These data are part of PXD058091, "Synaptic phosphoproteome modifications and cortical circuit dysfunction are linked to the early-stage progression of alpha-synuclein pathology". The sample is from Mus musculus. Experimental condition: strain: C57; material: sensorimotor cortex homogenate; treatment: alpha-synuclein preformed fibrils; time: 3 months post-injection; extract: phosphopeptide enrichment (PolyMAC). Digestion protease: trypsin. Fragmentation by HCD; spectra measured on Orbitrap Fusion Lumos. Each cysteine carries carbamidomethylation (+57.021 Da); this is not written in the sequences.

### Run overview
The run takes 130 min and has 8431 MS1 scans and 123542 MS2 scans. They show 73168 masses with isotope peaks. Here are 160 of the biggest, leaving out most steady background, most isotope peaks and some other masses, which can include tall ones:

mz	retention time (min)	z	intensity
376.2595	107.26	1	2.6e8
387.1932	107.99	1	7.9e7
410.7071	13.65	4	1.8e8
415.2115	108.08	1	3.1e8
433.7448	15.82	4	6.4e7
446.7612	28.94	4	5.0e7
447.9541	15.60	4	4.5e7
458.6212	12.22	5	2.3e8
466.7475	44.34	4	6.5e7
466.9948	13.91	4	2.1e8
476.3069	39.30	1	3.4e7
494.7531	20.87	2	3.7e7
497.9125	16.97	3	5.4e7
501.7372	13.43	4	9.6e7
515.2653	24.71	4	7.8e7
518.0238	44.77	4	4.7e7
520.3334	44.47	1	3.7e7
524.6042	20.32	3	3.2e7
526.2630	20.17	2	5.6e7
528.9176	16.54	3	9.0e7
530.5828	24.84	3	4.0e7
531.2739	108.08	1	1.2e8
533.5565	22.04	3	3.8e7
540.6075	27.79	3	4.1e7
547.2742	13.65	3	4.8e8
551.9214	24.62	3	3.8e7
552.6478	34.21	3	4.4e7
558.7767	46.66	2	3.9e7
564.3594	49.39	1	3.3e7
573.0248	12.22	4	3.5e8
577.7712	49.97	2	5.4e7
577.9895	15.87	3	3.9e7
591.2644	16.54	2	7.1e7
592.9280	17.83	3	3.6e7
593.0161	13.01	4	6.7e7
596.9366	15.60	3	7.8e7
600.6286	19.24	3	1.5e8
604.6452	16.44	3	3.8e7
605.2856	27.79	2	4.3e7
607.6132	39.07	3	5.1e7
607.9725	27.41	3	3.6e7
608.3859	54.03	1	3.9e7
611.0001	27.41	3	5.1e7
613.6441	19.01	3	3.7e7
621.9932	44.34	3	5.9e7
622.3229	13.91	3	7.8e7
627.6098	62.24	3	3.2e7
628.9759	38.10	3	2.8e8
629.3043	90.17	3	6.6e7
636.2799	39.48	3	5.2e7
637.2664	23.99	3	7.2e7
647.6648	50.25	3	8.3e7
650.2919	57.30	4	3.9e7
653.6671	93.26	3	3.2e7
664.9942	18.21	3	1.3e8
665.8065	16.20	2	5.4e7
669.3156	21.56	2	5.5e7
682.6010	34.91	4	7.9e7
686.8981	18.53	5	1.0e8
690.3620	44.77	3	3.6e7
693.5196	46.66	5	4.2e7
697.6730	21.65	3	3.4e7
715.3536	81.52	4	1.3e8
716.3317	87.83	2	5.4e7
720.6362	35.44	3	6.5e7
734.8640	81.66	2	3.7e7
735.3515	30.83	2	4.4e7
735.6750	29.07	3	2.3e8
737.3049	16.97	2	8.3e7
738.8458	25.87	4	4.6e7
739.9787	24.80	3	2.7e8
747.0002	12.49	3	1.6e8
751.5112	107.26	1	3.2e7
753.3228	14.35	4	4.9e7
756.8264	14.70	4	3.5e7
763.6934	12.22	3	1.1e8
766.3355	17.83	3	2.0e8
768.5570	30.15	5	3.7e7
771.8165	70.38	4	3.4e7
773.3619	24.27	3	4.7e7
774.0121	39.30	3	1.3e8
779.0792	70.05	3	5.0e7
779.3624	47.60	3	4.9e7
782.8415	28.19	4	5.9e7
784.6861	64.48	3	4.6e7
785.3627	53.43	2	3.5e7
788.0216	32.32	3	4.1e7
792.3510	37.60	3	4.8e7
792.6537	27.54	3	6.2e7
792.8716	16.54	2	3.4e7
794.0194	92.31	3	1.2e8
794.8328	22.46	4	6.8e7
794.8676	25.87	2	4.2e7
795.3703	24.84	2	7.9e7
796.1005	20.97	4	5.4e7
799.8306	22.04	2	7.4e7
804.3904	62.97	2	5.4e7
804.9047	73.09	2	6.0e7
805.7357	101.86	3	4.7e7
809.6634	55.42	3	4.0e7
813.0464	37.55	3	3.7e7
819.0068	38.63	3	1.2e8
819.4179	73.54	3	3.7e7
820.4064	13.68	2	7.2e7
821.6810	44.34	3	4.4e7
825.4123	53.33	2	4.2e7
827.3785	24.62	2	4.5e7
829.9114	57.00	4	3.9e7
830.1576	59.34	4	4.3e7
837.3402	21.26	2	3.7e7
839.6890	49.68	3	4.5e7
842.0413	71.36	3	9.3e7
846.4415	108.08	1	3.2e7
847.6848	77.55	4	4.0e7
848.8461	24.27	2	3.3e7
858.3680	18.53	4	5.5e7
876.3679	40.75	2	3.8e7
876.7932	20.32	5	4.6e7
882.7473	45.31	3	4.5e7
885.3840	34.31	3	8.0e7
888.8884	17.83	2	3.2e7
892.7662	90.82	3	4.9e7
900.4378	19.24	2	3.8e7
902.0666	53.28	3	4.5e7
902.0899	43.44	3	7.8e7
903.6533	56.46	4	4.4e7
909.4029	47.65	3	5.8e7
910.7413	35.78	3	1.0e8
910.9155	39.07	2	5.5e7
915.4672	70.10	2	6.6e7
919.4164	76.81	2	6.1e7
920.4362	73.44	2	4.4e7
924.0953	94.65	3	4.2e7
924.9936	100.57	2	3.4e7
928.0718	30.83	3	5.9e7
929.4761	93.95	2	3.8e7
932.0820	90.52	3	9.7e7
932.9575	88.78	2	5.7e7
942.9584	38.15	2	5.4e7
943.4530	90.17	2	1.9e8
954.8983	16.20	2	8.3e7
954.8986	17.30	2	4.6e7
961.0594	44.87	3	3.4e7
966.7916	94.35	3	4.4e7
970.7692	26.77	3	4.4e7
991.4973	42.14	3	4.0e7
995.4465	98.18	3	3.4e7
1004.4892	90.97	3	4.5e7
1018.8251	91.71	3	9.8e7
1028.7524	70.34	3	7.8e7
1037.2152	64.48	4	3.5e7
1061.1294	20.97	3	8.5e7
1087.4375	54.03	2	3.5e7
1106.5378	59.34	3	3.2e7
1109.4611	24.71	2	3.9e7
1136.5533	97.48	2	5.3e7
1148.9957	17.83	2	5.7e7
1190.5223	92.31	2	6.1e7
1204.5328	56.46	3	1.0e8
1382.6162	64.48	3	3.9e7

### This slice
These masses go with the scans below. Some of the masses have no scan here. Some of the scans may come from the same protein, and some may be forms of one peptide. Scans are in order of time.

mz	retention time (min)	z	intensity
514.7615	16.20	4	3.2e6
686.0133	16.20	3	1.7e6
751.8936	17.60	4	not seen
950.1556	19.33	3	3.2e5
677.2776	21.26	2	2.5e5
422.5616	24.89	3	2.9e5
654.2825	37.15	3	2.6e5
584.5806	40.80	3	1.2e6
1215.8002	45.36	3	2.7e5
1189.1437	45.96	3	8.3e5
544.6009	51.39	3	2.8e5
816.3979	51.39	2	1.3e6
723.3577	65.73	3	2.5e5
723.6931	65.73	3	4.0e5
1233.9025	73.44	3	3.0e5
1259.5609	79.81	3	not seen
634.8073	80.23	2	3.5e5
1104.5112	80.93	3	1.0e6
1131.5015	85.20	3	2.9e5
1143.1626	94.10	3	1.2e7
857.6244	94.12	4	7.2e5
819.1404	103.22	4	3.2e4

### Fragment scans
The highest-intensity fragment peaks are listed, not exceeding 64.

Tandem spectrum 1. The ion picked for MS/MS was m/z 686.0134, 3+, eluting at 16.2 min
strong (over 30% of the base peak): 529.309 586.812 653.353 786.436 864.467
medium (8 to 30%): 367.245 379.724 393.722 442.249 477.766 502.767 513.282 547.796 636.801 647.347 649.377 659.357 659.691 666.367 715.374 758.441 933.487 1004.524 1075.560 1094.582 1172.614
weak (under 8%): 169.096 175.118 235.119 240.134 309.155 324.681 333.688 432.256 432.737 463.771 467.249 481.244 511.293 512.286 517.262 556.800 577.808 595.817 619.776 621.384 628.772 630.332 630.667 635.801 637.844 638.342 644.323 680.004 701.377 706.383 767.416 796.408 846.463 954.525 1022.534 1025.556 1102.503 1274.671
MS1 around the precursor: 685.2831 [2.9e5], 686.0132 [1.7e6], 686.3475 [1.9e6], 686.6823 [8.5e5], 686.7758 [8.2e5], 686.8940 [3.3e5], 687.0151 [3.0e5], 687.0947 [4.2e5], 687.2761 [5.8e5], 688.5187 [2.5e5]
Ranked matches:
1. PIRPGQHPAAS[Phospho]PTHPGTVR [99%]
Peak labels: PA internal at 169.096 | y1 at 175.118 | HP internal at 235.119 | PAA internal at 240.134 | y6-H2O²⁺ at 324.681 | y6²⁺ at 333.688 | b3 at 367.245 | b7²⁺ at 393.722 | y4 at 432.256 | y8²⁺ at 432.737 | b8²⁺ at 442.249 | y9-H3PO4²⁺ at 467.249 | b9²⁺ at 477.766 | y10-H3PO4²⁺ at 502.767 | y5-H2O at 511.293 | y5-NH3 at 512.286 | b10²⁺ at 513.282 | y5 at 529.309 | b11-H3PO4²⁺ at 547.796 | y12-H3PO4²⁺ at 586.812 | a6 at 621.384 | y12²⁺ at 635.801 | b12-NH3²⁺ at 636.801 | b6 at 649.377 | p-H3PO4³⁺ at 653.353 | y6 at 666.367 | p-H2O³⁺ at 680.004 | b14-H3PO4²⁺ at 715.374 | a7 at 758.441 | y7 at 767.416 | b7 at 786.436 | y16-H3PO4²⁺ at 796.408 | y8-H2O at 846.463 | y8 at 864.467 | y9-H3PO4 at 933.487 | b9 at 954.525 | y10-H3PO4 at 1004.524 | b10 at 1025.556 | y11-H3PO4 at 1075.560 | b11-H3PO4 at 1094.582 | y10 at 1102.503 | y12-H3PO4 at 1172.614

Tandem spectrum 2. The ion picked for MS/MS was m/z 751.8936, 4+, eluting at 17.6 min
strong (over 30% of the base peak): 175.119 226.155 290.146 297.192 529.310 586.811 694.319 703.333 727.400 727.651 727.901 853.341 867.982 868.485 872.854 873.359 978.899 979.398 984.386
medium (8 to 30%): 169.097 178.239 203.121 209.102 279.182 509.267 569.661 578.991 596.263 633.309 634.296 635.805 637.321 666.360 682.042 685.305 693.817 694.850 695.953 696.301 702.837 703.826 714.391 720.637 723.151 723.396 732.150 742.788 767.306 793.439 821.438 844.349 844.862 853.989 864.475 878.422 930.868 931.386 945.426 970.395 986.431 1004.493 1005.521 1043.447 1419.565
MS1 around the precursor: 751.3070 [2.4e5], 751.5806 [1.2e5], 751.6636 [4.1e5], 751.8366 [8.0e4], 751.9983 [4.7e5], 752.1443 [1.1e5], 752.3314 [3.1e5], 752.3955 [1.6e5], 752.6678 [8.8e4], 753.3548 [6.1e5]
Against scan 1, the neutral mass is about 948.53 Da heavier. The peaks in common include scan 1's y1, y5, y6, y8 and y12²⁺. Moved by the same mass, divided by the ion's charge: that scan's b7²⁺ to 867.982 (b16²⁺ here).
Ranked matches:
1. RGHSAQIAKPIRPGQHPAAS[Phospho]PTHPGTVR [90%]
Peak labels: y1 at 175.119 | AKP internal at 297.192 | b5 at 509.267 | y5 at 529.310 | b16³⁺ at 578.991 | y12-H3PO4²⁺ at 586.811 | y12²⁺ at 635.805 | b6 at 637.321 | y6 at 666.360 | p-H3PO4⁴⁺ at 727.400 | p-H3PO4⁴⁺ iso1 at 727.651 | p-H3PO4⁴⁺ iso2 at 727.901 | a8 at 793.439 | b8 at 821.438 | y8 at 864.475 | b16²⁺ at 867.982 | b16²⁺ iso1 at 868.485

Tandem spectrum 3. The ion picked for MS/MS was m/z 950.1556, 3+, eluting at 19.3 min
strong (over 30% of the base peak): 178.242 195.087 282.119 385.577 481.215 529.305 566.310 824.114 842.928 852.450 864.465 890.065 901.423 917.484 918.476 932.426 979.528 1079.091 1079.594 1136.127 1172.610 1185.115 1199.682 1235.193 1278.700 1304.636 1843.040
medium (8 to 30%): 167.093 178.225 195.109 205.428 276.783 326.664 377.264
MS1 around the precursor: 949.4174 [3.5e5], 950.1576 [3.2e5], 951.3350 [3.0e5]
Compared with scan 2, this peptide measures about 156.10 Da lighter. The peaks in common include that scan's y5 and y8. Moved by the same mass: scan 2's b6 to 481.215 (b5 here).
Ranked matches:
1. GHSAQIAKPIRPGQHPAAS[Phospho]PTHPGTVR [90%]
Peak labels: a2 at 167.093 | b2 at 195.087 | b3 at 282.119 | b5 at 481.215 | y5 at 529.305 | y8 at 864.465 | p-H3PO4³⁺ at 917.484 | y19-H3PO4²⁺ at 979.528 | y21-H3PO4²⁺ at 1079.091 | y21-H3PO4²⁺ iso1 at 1079.594 | y12-H3PO4 at 1172.610 | y24-H3PO4²⁺ at 1235.193 | y25-H3PO4²⁺ at 1278.700

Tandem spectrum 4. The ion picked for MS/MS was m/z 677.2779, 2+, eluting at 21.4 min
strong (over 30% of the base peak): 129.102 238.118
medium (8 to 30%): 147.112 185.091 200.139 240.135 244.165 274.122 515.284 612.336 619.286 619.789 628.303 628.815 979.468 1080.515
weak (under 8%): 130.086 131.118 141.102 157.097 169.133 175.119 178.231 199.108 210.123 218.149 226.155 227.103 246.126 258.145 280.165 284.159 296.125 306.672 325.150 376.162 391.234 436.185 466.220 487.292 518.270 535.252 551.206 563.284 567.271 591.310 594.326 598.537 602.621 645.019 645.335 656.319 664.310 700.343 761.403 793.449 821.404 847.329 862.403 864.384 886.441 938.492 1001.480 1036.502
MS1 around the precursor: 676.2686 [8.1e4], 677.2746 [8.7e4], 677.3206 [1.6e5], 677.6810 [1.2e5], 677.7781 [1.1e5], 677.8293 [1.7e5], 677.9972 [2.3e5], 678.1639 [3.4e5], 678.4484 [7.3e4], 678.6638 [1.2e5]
Ranked matches:
1. EGS[Phospho]GGSVHGDFPK [85%]
2. EGSGGS[Phospho]VHGDFPK [5%]
Positional isomers that this scan does not fully resolve.
Peak labels (best match): y1-H2O at 129.102 | y1-NH3 at 130.086 | y1 at 147.112 | y2-H2O at 226.155 | y2 at 244.165 | y3 at 391.234 | y11-H3PO4²⁺ at 535.252 | y5 at 563.284 | y6 at 700.343 | y8 at 886.441

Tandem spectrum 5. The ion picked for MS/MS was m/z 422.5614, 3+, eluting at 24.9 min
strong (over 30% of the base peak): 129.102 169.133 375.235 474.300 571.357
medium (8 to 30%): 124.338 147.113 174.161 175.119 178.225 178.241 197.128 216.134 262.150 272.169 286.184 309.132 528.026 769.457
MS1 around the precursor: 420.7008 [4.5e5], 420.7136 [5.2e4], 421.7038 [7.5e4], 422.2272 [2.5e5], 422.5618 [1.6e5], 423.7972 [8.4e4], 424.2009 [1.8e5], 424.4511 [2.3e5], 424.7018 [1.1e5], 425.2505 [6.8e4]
Ranked matches:
1. LSKS[Phospho]PTPVLSR with an M+1 precursor [70%]
2. LS[Phospho]KSPTPVLSR with an M+1 precursor [25%]
Positional isomers that this scan does not fully resolve.
Peak labels (best match): PV-CO internal at 169.133 | y1 at 175.119 | PV internal at 197.128 | SK internal at 216.134 | y2 at 262.150 | y5²⁺ at 286.184 | y3 at 375.235 | y4 at 474.300 | y5 at 571.357 | y7 at 769.457

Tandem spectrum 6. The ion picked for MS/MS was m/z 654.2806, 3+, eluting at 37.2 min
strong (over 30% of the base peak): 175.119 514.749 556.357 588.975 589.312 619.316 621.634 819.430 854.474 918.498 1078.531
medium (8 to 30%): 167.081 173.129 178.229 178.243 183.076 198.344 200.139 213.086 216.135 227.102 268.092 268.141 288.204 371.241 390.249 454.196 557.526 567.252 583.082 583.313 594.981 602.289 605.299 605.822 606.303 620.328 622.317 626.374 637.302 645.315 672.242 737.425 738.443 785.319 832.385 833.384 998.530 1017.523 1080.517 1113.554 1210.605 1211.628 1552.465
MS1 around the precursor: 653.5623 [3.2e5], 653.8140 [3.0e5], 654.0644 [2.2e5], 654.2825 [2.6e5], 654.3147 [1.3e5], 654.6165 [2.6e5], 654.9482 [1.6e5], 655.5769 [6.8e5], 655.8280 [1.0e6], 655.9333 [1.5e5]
Ranked matches:
1. AQS[Phospho]CENLCVSLNDSKR [99%]
Peak labels: y1 at 175.119 | b2-NH3 at 183.076 | y3 at 390.249 | y5-NH3 at 602.289 | y5 at 619.316 | b6-H3PO4 at 672.242 | b7-H3PO4 at 785.319 | y7 at 819.430 | y14-H3PO4²⁺ at 832.385 | y8 at 918.498 | y9 at 1078.531

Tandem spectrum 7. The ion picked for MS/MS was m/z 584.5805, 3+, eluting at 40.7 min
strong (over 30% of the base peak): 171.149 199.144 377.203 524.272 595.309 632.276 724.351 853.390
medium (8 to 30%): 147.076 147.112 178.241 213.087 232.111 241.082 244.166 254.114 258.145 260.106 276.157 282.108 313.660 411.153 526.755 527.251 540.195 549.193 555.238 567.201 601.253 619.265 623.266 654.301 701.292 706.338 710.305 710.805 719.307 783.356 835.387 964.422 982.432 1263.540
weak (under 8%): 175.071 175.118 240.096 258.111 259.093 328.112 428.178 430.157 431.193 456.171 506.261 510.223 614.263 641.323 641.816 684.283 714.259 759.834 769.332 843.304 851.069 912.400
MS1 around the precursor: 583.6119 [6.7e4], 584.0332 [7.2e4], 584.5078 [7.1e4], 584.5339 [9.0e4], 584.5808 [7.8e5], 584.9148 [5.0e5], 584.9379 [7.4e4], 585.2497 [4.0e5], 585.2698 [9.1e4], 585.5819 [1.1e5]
Ranked matches:
1. VVSS[Phospho]TSEEEEAFTEK [35%]
2. VVSST[Phospho]SEEEEAFTEK [20%]
3. VVSSTS[Phospho]EEEEAFTEK [20%]
4. VVS[Phospho]STSEEEEAFTEK [20%]
Positional isomers that this scan does not fully resolve.
Peak labels (best match): y1 at 147.112 | a2 at 171.149 | b2 at 199.144 | EE-H2O internal at 241.082 | y2-H2O at 258.145 | EE internal at 259.093 | y2 at 276.157 | y3 at 377.203 | y4-H2O at 506.261 | y4 at 524.272 | y5 at 595.309 | y6-H2O at 706.338 | y6 at 724.351 | y7-H2O at 835.387 | y7 at 853.390 | y8-H2O at 964.422 | y8 at 982.432

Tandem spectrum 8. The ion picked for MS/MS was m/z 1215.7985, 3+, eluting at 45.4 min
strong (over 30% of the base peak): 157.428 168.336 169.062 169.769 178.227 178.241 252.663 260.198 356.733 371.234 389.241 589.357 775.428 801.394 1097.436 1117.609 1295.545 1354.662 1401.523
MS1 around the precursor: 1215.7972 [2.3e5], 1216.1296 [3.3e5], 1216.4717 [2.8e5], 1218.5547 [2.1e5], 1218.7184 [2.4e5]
Ranked matches: unknown

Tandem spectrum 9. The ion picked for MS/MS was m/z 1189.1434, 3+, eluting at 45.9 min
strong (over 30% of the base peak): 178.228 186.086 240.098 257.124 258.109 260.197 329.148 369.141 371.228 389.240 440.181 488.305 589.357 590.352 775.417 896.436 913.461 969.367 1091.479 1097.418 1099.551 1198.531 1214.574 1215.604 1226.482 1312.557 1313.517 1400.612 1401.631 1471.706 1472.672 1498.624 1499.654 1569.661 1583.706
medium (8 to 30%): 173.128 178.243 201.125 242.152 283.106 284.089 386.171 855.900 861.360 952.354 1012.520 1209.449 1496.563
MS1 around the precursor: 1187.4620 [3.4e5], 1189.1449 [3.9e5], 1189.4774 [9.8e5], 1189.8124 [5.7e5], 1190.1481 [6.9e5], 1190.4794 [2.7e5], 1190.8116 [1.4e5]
Ranked matches:
1. GQDNQDSSHQESSLQQEAGEDSVS[Phospho]S[Phospho]GETVELK [35%]
2. GQDNQDSSHQESSLQQEAGEDS[Phospho]VS[Phospho]SGETVELK [30%]
3. GQDNQDSSHQESSLQQEAGEDS[Phospho]VSS[Phospho]GETVELK [25%]
Positional isomers that this scan does not fully resolve.
Peak labels (best match): SL-CO internal at 173.128 | b2 at 186.086 | SL internal at 201.125 | QE-H2O internal at 240.098 | LQ internal at 242.152 | QQ internal at 257.124 | QE internal at 258.109 | y2 at 260.197 | b3-H2O at 283.106 | b3-NH3 at 284.089 | QEA internal at 329.148 | y3-H2O at 371.228 | y3 at 389.240 | y4 at 488.305 | y5 at 589.357 | y7 at 775.417 | b9-NH3 at 952.354 | b9 at 969.367 | b10 at 1097.418 | b11-NH3 at 1209.449 | b11 at 1226.482 | y12-H3PO4 at 1312.557 | b12 at 1313.517 | b14-NH3 at 1496.563 | y14-H3PO4 at 1498.624 | y15-H3PO4 at 1569.661

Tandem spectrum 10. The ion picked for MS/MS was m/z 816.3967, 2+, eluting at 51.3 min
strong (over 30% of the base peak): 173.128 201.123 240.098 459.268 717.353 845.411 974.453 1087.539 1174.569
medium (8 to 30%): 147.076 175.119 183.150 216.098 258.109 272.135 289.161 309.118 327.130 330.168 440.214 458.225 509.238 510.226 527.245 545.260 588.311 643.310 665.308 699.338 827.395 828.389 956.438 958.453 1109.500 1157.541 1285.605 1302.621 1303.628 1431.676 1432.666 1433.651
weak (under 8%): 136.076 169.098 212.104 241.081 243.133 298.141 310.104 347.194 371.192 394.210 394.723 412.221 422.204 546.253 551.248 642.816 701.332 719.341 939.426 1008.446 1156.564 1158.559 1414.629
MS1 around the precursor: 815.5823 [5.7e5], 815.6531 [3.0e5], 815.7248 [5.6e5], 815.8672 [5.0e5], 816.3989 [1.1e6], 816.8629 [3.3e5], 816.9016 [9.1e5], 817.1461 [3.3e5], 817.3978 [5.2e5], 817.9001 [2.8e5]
Ranked matches:
1. SIEQSIEQEEGLNR [99%]
Peak labels: a2 at 173.128 | y1 at 175.119 | b2 at 201.123 | QS internal at 216.098 | EQ-H2O internal at 240.098 | IE internal at 243.133 | EQ internal at 258.109 | y2-NH3 at 272.135 | y2 at 289.161 | b3 at 330.168 | IEQ internal at 371.192 | b4-H2O at 440.214 | b4 at 458.225 | y4 at 459.268 | b5-H2O at 527.245 | b5 at 545.260 | y5 at 588.311 | y11-H2O²⁺ at 642.816 | y11-NH3²⁺ at 643.310 | y6-H2O at 699.338 | y6 at 717.353 | y7-H2O at 827.395 | y7-NH3 at 828.389 | y7 at 845.411 | y8-H2O at 956.438 | y8 at 974.453 | y9 at 1087.539 | y10-H2O at 1156.564 | y10-NH3 at 1157.541 | y10 at 1174.569 | y11-NH3 at 1285.605 | y11 at 1302.621 | y11 iso1 at 1303.628 | y12 at 1431.676

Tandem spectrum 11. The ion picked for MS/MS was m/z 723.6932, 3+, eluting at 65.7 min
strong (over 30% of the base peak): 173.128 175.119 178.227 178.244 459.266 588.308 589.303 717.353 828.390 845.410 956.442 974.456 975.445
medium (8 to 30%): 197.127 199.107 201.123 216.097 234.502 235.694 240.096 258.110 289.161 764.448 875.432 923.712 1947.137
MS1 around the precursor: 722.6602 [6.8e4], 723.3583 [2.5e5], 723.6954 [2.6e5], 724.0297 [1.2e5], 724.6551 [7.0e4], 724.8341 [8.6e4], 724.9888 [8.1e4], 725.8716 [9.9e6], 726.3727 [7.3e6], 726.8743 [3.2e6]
Ranked matches:
1. SKLKS[Phospho]IEQSIEQEEGLNR with an M+1 precursor [40%]
2. SKLKSIEQS[Phospho]IEQEEGLNR with an M+1 precursor [25%]
3. S[Phospho]KLKSIEQSIEQEEGLNR with an M+1 precursor [20%]
Positional isomers that this scan does not fully resolve.
Peak labels (best match): SI-CO internal at 173.128 | y1 at 175.119 | b2-NH3 at 199.107 | SI internal at 201.123 | QS internal at 216.097 | EQ-H2O internal at 240.096 | EQ internal at 258.110 | y2 at 289.161 | y4 at 459.266 | y5 at 588.308 | b10-NH3²⁺ at 589.303 | y6 at 717.353 | y7-NH3 at 828.390 | y7 at 845.410 | y8-H2O at 956.442 | y8 at 974.456

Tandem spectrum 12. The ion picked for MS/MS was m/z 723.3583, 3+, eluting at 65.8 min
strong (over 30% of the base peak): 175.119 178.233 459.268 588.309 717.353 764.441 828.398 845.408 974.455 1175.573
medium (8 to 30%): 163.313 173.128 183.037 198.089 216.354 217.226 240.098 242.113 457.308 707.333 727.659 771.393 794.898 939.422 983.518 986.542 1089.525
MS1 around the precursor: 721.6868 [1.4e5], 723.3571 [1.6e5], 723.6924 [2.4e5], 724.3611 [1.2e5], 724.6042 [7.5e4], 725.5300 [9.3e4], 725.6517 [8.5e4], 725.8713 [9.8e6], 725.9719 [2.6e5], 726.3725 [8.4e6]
Ranked matches:
1. SKLKSIEQS[Phospho]IEQEEGLNR [40%]
2. S[Phospho]KLKSIEQSIEQEEGLNR [25%]
3. SKLKS[Phospho]IEQSIEQEEGLNR [25%]
Positional isomers that this scan does not fully resolve.
Peak labels (best match): y1 at 175.119 | b4 at 457.308 | y4 at 459.268 | y5 at 588.309 | y12-H3PO4²⁺ at 707.333 | y6 at 717.353 | y7 at 845.408 | y8 at 974.455

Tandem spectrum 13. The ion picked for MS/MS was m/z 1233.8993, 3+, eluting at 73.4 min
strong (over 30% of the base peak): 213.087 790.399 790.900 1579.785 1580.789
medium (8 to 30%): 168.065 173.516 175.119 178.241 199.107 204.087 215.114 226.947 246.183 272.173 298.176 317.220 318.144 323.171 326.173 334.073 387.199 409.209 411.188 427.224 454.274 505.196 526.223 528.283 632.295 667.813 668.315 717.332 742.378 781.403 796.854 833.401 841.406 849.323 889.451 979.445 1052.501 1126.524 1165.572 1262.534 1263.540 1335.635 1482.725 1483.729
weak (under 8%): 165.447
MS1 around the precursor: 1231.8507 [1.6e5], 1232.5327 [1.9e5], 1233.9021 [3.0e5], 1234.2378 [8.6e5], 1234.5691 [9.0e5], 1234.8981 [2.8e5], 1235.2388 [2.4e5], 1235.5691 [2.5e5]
Ranked matches:
1. S[Phospho]PSANSPQSSAVSPTPDITSEPPGYIYSSNFHAVK [30%]
2. SPSANS[Phospho]PQSSAVSPTPDITSEPPGYIYSSNFHAVK [25%]
3. SPSANSPQSSAVS[Phospho]PTPDITSEPPGYIYSSNFHAVK [10%]
4. SPSANSPQSSAVSPT[Phospho]PDITSEPPGYIYSSNFHAVK [5%]
Positional isomers that this scan does not fully resolve.
Peak labels (best match): y2 at 246.183 | y3 at 317.220 | PGY internal at 318.144 | PDI internal at 326.173 | PTPD internal at 411.188 | y4 at 454.274 | b6-H3PO4 at 526.223 | PPGYI internal at 528.283 | y14-H2O²⁺ at 781.403 | y14²⁺ at 790.399 | y14²⁺ iso1 at 790.900 | b8 at 849.323 | y8 at 889.451 | y9 at 1052.501 | y13 at 1482.725 | y13 iso1 at 1483.729 | y14 at 1579.785 | y14 iso1 at 1580.789

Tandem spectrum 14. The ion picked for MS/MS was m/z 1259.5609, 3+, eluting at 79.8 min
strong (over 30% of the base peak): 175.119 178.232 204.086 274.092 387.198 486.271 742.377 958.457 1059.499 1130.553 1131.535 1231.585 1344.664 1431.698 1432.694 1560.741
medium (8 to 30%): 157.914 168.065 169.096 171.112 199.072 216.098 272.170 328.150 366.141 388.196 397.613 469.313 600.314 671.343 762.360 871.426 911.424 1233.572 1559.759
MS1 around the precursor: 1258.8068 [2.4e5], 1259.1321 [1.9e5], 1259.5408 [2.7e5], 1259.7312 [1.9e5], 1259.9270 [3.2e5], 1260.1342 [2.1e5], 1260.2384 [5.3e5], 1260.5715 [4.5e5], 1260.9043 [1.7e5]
Ranked matches:
1. QEKS[Phospho]SDASSESVQTVSQMEVQSLTATSEAANVPDR [15%]
2. QEKSS[Phospho]DASSESVQTVSQMEVQSLTATSEAANVPDR [15%]
3. QEKSSDAS[Phospho]SESVQTVSQMEVQSLTATSEAANVPDR [15%]
4. QEKSSDASSES[Phospho]VQTVSQMEVQSLTATSEAANVPDR [10%]
Positional isomers that this scan does not fully resolve.
Peak labels (best match): y1 at 175.119 | SQ internal at 216.098 | y3 at 387.198 | y4 at 486.271 | y5 at 600.314 | y6 at 671.343 | y7 at 742.377 | y8 at 871.426 | y9 at 958.457 | y10 at 1059.499 | y11 at 1130.553 | y12 at 1231.585 | y13 at 1344.664 | y14 at 1431.698 | y27²⁺ at 1432.694 | y15 at 1559.759 | y30-NH3²⁺ at 1560.741

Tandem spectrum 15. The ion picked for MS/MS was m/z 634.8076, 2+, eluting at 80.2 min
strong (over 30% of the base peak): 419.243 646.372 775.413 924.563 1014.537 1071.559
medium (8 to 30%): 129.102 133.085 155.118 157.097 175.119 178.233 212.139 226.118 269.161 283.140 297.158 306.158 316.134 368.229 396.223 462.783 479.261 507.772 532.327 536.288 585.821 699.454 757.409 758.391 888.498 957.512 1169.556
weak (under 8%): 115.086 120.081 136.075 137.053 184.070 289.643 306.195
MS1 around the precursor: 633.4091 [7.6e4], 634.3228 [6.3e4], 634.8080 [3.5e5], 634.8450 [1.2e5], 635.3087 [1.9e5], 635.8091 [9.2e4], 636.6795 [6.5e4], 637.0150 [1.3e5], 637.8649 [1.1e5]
Ranked matches:
1. VGGS[Phospho]IENLLMR [99%]
Peak labels: a2 at 129.102 | b2 at 157.097 | y1 at 175.119 | b4-H3PO4 at 283.140 | y2 at 306.158 | b5-H3PO4 at 396.223 | y3 at 419.243 | y8-H3PO4²⁺ at 479.261 | y9-H3PO4²⁺ at 507.772 | y4 at 532.327 | y10-H3PO4²⁺ at 536.288 | p-H3PO4²⁺ at 585.821 | y5 at 646.372 | y6-H2O at 757.409 | y6-NH3 at 758.391 | y6 at 775.413 | y7 at 888.498 | y8-H3PO4 at 957.512 | y9-H3PO4 at 1014.537 | y10-H3PO4 at 1071.559

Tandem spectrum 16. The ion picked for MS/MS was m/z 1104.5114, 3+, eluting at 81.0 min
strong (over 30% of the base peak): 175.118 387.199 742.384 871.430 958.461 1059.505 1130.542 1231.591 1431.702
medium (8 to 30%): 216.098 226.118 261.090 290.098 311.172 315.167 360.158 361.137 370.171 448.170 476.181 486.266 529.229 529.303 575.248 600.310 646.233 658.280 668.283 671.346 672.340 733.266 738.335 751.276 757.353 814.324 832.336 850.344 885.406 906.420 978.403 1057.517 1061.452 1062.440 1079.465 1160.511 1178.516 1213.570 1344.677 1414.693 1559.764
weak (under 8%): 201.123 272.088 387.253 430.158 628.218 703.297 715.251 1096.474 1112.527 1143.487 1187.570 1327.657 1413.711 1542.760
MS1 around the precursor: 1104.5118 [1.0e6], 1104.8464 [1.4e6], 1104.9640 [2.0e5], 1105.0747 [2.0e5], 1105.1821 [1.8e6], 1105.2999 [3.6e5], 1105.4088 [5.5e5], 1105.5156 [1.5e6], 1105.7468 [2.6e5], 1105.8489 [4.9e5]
Ranked matches:
1. SSDASSESVQTVSQMEVQSLTATSEAANVPDR [99%]
Peak labels: y1 at 175.118 | TV internal at 201.123 | SQ internal at 216.098 | ME internal at 261.090 | b3-H2O at 272.088 | b3 at 290.098 | NVP internal at 311.172 | SVQ internal at 315.167 | MEV internal at 360.158 | b4 at 361.137 | y3-NH3 at 370.171 | y3 at 387.199 | b5-H2O at 430.158 | b5 at 448.170 | SQME internal at 476.181 | y4 at 486.266 | y5 at 600.310 | b7-H2O at 646.233 | y6 at 671.346 | b8-H2O at 733.266 | y7 at 742.384 | b8 at 751.276 | b9-H2O at 832.336 | b9 at 850.344 | y8 at 871.430 | y9 at 958.461 | b10 at 978.403 | y10 at 1059.505 | y11-H2O at 1112.527 | y11 at 1130.542 | b12-H2O at 1160.511 | b12 at 1178.516 | y12-H2O at 1213.570 | y12 at 1231.591 | y13-NH3 at 1327.657 | y13 at 1344.677 | y14-H2O at 1413.711 | y14-NH3 at 1414.693 | y14 at 1431.702 | y15 at 1559.764

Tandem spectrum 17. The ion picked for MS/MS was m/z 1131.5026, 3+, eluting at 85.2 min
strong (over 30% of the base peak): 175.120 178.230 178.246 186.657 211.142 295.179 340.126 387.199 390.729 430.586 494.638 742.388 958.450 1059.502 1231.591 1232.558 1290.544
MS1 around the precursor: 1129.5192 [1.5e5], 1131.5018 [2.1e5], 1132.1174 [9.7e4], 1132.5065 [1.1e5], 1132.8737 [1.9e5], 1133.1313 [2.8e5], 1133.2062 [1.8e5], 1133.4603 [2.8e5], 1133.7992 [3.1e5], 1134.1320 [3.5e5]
Ranked matches:
1. SSDAS[Phospho]SESVQTVSQMEVQSLTATSEAANVPDR with an M+1 precursor [10%]
2. S[Phospho]SDASSESVQTVSQMEVQSLTATSEAANVPDR with an M+1 precursor [10%]
3. SSDASSESVQTVSQMEVQS[Phospho]LTATSEAANVPDR with an M+1 precursor [10%]
4. SS[Phospho]DASSESVQTVSQMEVQSLTATSEAANVPDR with an M+1 precursor [10%]
Positional isomers that this scan does not fully resolve.
Peak labels (best match): y1 at 175.120 | y3 at 387.199 | y7 at 742.388 | y9 at 958.450 | y10 at 1059.502 | y12 at 1231.591

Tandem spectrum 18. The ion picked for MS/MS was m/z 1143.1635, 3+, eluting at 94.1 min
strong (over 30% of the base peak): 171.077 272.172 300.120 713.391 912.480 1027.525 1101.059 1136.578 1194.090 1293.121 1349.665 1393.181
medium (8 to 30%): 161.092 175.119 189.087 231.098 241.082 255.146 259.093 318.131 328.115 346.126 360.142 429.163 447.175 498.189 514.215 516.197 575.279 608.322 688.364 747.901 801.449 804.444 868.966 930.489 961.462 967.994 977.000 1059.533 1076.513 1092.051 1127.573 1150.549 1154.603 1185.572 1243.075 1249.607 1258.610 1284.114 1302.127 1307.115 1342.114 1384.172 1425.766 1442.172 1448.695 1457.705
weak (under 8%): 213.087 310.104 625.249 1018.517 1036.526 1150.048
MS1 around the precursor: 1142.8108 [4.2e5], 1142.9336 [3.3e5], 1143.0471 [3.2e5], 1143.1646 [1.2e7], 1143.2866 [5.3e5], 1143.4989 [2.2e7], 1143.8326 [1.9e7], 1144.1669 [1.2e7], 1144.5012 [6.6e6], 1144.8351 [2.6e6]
Ranked matches:
1. STEESLS[Phospho]EDAFTESELS[Phospho]PIREELLSSEPR [75%]
2. STEES[Phospho]LSEDAFTESELS[Phospho]PIREELLSSEPR [25%]
Positional isomers that this scan does not fully resolve.
Peak labels (best match): a2 at 161.092 | b2-H2O at 171.077 | y1 at 175.119 | b2 at 189.087 | TE-H2O internal at 213.087 | TE internal at 231.098 | EE-H2O internal at 241.082 | y2-NH3 at 255.146 | EE internal at 259.093 | y2 at 272.172 | b3-H2O at 300.120 | b3 at 318.131 | EES-H2O internal at 328.115 | EES internal at 346.126 | TEE internal at 360.142 | b4-H2O at 429.163 | b4 at 447.175 | b5-H2O at 516.197 | y5 at 575.279 | y10²⁺ at 608.322 | y6 at 688.364 | y12²⁺ at 713.391 | y13-H3PO4²⁺ at 747.901 | y7 at 801.449 | y14-H3PO4²⁺ at 804.444 | y15-H3PO4²⁺ at 868.966 | y8-H2O at 912.480 | y8 at 930.489 | y16²⁺ at 961.462 | y17-H3PO4²⁺ at 977.000 | y18-H3PO4²⁺ at 1027.525 | y9 at 1059.533 | y18²⁺ at 1076.513 | y19-H3PO4²⁺ at 1101.059 | y20-H3PO4²⁺ at 1136.578 | y19²⁺ at 1150.048 | y19²⁺ iso1 at 1150.549 | y20²⁺ at 1185.572 | y21-H3PO4²⁺ at 1194.090 | y21²⁺ at 1243.075 | y22-H3PO4²⁺ at 1258.610 | y23-H3PO4²⁺ at 1342.114 | y12 at 1425.766 | y25-H3PO4²⁺ at 1442.172

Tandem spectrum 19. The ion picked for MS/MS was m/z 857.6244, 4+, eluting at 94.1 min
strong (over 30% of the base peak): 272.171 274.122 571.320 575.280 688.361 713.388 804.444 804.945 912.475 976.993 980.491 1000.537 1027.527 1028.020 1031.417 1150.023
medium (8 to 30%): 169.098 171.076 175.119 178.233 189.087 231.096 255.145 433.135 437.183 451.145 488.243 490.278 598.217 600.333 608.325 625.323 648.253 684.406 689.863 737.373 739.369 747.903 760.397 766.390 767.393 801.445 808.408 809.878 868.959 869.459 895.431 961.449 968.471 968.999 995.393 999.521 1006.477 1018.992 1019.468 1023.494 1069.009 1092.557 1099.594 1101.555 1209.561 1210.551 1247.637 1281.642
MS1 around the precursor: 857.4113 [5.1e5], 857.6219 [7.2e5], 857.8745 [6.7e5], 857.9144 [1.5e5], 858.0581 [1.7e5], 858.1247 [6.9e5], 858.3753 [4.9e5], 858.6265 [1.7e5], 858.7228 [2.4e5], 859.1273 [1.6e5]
Ranked matches:
1. STEES[Phospho]LSEDAFTESELS[Phospho]PIREELLSSEPR [55%]
2. S[Phospho]TEESLSEDAFTESELS[Phospho]PIREELLSSEPR [20%]
3. STEESLS[Phospho]EDAFTESELS[Phospho]PIREELLSSEPR [15%]
4. ST[Phospho]EESLSEDAFTESELS[Phospho]PIREELLSSEPR [10%]
Positional isomers that this scan does not fully resolve.
Peak labels (best match): b2-H2O at 171.076 | y1 at 175.119 | b2 at 189.087 | y2-NH3 at 255.145 | y2 at 272.171 | y4 at 488.243 | y5 at 575.280 | y10²⁺ at 608.325 | y6 at 688.361 | y12²⁺ at 713.388 | y13-H3PO4²⁺ at 747.903 | y7 at 801.445 | y14-H3PO4²⁺ at 804.444 | y14-H3PO4²⁺ iso1 at 804.945 | y15-H3PO4²⁺ at 868.959 | y15-H3PO4²⁺ iso1 at 869.459 | y8-H2O at 912.475 | y17-H3PO4²⁺ at 976.993 | y18-H3PO4²⁺ at 1027.527 | y18-H3PO4²⁺ iso1 at 1028.020 | b10-H3PO4 at 1031.417

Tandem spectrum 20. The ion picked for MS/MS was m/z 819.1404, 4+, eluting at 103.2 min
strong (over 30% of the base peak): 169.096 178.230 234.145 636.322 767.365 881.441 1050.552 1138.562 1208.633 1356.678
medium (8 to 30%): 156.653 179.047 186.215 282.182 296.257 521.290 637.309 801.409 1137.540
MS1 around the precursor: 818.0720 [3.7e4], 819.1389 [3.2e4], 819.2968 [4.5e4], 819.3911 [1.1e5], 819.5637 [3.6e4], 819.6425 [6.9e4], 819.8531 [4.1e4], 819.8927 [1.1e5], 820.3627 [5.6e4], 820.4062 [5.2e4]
Ranked matches:
1. TTTSEELEDMLESGNPAIFASGIIMDSSISK [60%]
Peak labels: y2 at 234.145 | PAI internal at 282.182 | y5 at 521.290 | y6 at 636.322 | y7 at 767.365 | y10 at 1050.552 | y12 at 1208.633

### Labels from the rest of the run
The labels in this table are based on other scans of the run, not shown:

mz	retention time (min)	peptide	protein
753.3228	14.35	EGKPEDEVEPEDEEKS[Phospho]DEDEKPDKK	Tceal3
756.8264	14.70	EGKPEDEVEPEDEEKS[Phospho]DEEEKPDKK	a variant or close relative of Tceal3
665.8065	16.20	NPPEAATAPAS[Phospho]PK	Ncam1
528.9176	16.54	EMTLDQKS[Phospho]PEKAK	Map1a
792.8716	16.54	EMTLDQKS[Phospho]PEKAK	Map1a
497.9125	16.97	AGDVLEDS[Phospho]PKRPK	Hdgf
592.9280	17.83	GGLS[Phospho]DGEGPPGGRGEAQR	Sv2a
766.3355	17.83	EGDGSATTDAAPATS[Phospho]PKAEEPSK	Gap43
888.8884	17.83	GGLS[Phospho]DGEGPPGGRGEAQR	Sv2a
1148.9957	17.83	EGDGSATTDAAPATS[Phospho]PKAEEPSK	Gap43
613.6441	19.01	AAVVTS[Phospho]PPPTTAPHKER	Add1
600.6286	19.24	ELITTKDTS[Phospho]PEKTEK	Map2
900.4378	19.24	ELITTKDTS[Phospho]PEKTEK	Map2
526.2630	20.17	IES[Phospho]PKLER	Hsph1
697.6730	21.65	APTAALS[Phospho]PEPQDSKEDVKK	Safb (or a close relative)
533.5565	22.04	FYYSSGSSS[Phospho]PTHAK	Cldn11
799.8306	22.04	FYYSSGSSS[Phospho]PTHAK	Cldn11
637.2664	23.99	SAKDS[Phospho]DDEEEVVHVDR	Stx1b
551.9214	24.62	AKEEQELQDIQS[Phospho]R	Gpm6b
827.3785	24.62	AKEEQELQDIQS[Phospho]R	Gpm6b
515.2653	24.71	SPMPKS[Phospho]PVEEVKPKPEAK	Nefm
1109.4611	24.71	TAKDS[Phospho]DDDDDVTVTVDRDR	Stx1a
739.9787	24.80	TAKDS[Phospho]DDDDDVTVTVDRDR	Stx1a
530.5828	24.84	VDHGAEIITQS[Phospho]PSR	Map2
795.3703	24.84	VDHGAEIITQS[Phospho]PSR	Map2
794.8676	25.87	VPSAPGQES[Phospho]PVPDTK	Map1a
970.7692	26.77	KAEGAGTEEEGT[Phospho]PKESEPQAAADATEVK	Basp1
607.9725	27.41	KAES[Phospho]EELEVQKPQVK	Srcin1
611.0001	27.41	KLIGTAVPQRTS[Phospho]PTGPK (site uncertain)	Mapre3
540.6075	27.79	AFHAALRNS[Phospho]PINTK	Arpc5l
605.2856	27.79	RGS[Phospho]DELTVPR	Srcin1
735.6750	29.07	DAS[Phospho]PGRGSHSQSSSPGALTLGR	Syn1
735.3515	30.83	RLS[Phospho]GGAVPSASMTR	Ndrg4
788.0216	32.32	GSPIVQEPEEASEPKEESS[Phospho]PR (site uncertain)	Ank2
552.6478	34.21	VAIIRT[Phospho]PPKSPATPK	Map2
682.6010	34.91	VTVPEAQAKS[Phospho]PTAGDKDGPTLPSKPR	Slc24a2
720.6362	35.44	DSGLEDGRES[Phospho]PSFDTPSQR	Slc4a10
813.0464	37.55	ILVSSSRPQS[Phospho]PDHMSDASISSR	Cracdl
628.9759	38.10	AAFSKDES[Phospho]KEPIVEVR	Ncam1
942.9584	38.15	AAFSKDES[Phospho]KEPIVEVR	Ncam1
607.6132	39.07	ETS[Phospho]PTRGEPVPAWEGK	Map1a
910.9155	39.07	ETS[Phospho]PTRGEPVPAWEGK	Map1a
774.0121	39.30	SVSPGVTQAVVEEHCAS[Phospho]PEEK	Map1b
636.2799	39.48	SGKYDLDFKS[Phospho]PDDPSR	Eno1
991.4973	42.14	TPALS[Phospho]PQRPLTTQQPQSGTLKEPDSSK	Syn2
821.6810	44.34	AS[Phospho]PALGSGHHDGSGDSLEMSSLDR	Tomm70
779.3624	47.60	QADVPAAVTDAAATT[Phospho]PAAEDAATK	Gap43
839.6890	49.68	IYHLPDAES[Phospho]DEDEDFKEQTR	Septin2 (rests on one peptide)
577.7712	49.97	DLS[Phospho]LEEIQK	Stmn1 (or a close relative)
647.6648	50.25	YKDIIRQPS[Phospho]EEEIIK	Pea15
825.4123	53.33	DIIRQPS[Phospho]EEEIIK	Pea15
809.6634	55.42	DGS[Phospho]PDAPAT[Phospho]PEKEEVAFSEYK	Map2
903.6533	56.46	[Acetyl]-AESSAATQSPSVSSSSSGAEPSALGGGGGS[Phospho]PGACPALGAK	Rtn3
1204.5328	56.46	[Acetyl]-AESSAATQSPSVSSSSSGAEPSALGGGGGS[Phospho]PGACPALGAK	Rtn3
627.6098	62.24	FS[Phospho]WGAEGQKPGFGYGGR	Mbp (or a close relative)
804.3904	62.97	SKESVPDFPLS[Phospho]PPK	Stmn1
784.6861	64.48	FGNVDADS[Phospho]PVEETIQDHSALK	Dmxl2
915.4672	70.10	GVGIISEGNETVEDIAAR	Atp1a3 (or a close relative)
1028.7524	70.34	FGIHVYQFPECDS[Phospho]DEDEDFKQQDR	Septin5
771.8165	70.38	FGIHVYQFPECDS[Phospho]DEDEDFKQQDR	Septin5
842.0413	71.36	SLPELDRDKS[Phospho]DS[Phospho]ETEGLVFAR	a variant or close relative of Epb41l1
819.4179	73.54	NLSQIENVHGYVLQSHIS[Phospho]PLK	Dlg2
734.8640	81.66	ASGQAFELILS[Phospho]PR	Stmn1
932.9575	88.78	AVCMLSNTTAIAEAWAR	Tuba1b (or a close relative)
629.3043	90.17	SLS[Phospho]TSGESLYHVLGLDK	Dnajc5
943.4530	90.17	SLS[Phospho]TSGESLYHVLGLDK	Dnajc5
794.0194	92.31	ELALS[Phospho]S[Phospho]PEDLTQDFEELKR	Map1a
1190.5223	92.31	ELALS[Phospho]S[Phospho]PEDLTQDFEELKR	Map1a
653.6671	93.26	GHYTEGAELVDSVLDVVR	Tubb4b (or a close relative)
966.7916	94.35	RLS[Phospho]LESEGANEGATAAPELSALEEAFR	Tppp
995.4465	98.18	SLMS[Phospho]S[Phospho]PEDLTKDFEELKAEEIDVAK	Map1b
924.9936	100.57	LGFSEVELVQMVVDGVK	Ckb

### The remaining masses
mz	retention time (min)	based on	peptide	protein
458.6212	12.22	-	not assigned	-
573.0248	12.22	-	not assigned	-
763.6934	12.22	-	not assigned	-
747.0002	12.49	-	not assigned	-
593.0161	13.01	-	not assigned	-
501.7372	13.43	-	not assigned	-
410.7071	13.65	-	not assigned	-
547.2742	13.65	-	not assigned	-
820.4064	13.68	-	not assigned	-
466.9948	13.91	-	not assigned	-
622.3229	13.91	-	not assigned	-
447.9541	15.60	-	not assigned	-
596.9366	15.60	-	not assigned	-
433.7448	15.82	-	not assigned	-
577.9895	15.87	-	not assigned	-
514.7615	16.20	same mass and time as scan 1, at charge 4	PIRPGQHPAAS[Phospho]PTHPGTVR	Kif5b
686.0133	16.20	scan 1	PIRPGQHPAAS[Phospho]PTHPGTVR	Kif5b
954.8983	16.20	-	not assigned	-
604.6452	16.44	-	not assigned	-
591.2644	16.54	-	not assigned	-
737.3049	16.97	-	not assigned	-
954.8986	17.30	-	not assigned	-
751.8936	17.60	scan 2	RGHSAQIAKPIRPGQHPAAS[Phospho]PTHPGTVR	Kif5b
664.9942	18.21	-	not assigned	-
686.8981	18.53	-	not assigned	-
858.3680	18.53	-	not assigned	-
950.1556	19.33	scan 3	GHSAQIAKPIRPGQHPAAS[Phospho]PTHPGTVR	Kif5b
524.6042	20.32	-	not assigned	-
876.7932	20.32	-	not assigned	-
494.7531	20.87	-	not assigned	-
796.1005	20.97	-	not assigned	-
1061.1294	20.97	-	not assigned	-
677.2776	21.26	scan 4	EGS[Phospho]GGSVHGDFPK (site uncertain)	Sorbs1
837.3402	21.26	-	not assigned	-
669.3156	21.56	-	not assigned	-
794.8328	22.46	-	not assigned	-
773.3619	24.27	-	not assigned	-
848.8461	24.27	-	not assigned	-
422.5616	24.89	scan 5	LSKS[Phospho]PTPVLSR with an M+1 precursor (site uncertain)	Sorbs1
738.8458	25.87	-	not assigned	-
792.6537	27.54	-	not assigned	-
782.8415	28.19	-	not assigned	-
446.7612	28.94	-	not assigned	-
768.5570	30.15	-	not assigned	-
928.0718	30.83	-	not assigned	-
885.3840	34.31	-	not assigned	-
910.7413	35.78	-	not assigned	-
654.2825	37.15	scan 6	AQS[Phospho]CENLCVSLNDSKR	Sorbs1
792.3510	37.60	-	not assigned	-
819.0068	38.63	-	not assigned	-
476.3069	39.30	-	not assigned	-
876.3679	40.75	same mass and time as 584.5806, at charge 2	VVSS[Phospho]TSEEEEAFTEK (site uncertain)	Oxr1
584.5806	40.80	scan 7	VVSS[Phospho]TSEEEEAFTEK (site uncertain)	Oxr1
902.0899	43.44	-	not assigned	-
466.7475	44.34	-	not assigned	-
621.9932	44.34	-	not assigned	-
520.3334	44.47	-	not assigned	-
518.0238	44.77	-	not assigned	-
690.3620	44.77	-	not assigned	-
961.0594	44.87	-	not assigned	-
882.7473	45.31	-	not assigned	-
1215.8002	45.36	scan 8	not assigned	-
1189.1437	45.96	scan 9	GQDNQDSSHQESSLQQEAGEDSVS[Phospho]S[Phospho]GETVELK (site uncertain)	Oxr1
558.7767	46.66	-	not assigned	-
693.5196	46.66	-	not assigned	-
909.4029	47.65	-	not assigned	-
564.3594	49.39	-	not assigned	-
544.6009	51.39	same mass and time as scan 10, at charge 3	SIEQSIEQEEGLNR	Stx1a
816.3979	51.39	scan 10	SIEQSIEQEEGLNR	Stx1a
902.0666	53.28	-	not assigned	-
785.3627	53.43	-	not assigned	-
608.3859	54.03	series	probably an ethoxylated polymer, in a series with steps of C2H4O	-
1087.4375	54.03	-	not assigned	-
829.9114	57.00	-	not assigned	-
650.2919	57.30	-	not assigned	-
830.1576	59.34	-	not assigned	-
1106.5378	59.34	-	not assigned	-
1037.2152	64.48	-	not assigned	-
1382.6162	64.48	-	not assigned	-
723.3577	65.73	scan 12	SKLKSIEQS[Phospho]IEQEEGLNR (site uncertain)	Stx1a
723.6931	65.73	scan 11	SKLKS[Phospho]IEQSIEQEEGLNR with an M+1 precursor (site uncertain)	Stx1a
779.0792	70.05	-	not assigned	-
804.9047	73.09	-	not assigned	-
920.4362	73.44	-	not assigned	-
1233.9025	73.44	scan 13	S[Phospho]PSANSPQSSAVSPTPDITSEPPGYIYSSNFHAVK (only a guess)	Sorbs1, if the peptide is right
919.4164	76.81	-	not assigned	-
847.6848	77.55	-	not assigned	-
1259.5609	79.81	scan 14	QEKS[Phospho]SDASSESVQTVSQMEVQSLTATSEAANVPDR (only a guess)	Oxr1, if the peptide is right
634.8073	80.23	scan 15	VGGS[Phospho]IENLLMR	Sorbs1
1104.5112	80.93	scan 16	SSDASSESVQTVSQMEVQSLTATSEAANVPDR	Oxr1
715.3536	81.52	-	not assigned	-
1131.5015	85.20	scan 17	SSDAS[Phospho]SESVQTVSQMEVQSLTATSEAANVPDR with an M+1 precursor (only a guess)	Oxr1, if the peptide is right
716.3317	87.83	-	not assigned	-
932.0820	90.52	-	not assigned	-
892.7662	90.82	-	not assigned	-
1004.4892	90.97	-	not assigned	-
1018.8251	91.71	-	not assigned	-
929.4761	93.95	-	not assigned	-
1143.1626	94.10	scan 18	STEESLS[Phospho]EDAFTESELS[Phospho]PIREELLSSEPR (site uncertain)	Oxr1
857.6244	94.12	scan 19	STEES[Phospho]LSEDAFTESELS[Phospho]PIREELLSSEPR (site uncertain)	Oxr1
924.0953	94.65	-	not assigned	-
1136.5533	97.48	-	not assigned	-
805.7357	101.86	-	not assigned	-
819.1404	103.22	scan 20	TTTSEELEDMLESGNPAIFASGIIMDSSISK (uncertain)	Stx1a, if the peptide is right
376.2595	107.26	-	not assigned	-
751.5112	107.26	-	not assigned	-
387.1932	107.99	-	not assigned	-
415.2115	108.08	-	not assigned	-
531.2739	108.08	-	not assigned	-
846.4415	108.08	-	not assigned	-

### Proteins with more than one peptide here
- Scans 1, 2 and 3: 3 peptides of Kinesin-1 heavy chain (Kif5b, Q61768). These scans cover residues 914-941 of its 963 residues.
- Scans 4, 5, 6 and 15: 4 peptides of Sorbin and SH3 domain-containing protein 1 (Sorbs1, Q62417). These scans cover residues 552-567, 573-583, 704-714 and 789-801 of its 1290 residues. Scan 13 may belong here too.
- Scans 7, 9, 16, 18 and 19: 4 peptides of Oxidation resistance protein 1 (Oxr1, Q4KMM3). These scans cover residues 199-213, 330-358, 362-393 and 439-470 of its 866 residues. Scans 14 and 17 may belong here too.
- Scans 10, 11 and 12: 2 peptides of Syntaxin-1A (Stx1a, O35526). These scans cover residues 91-108 of its 288 residues. Scan 20 may belong here too.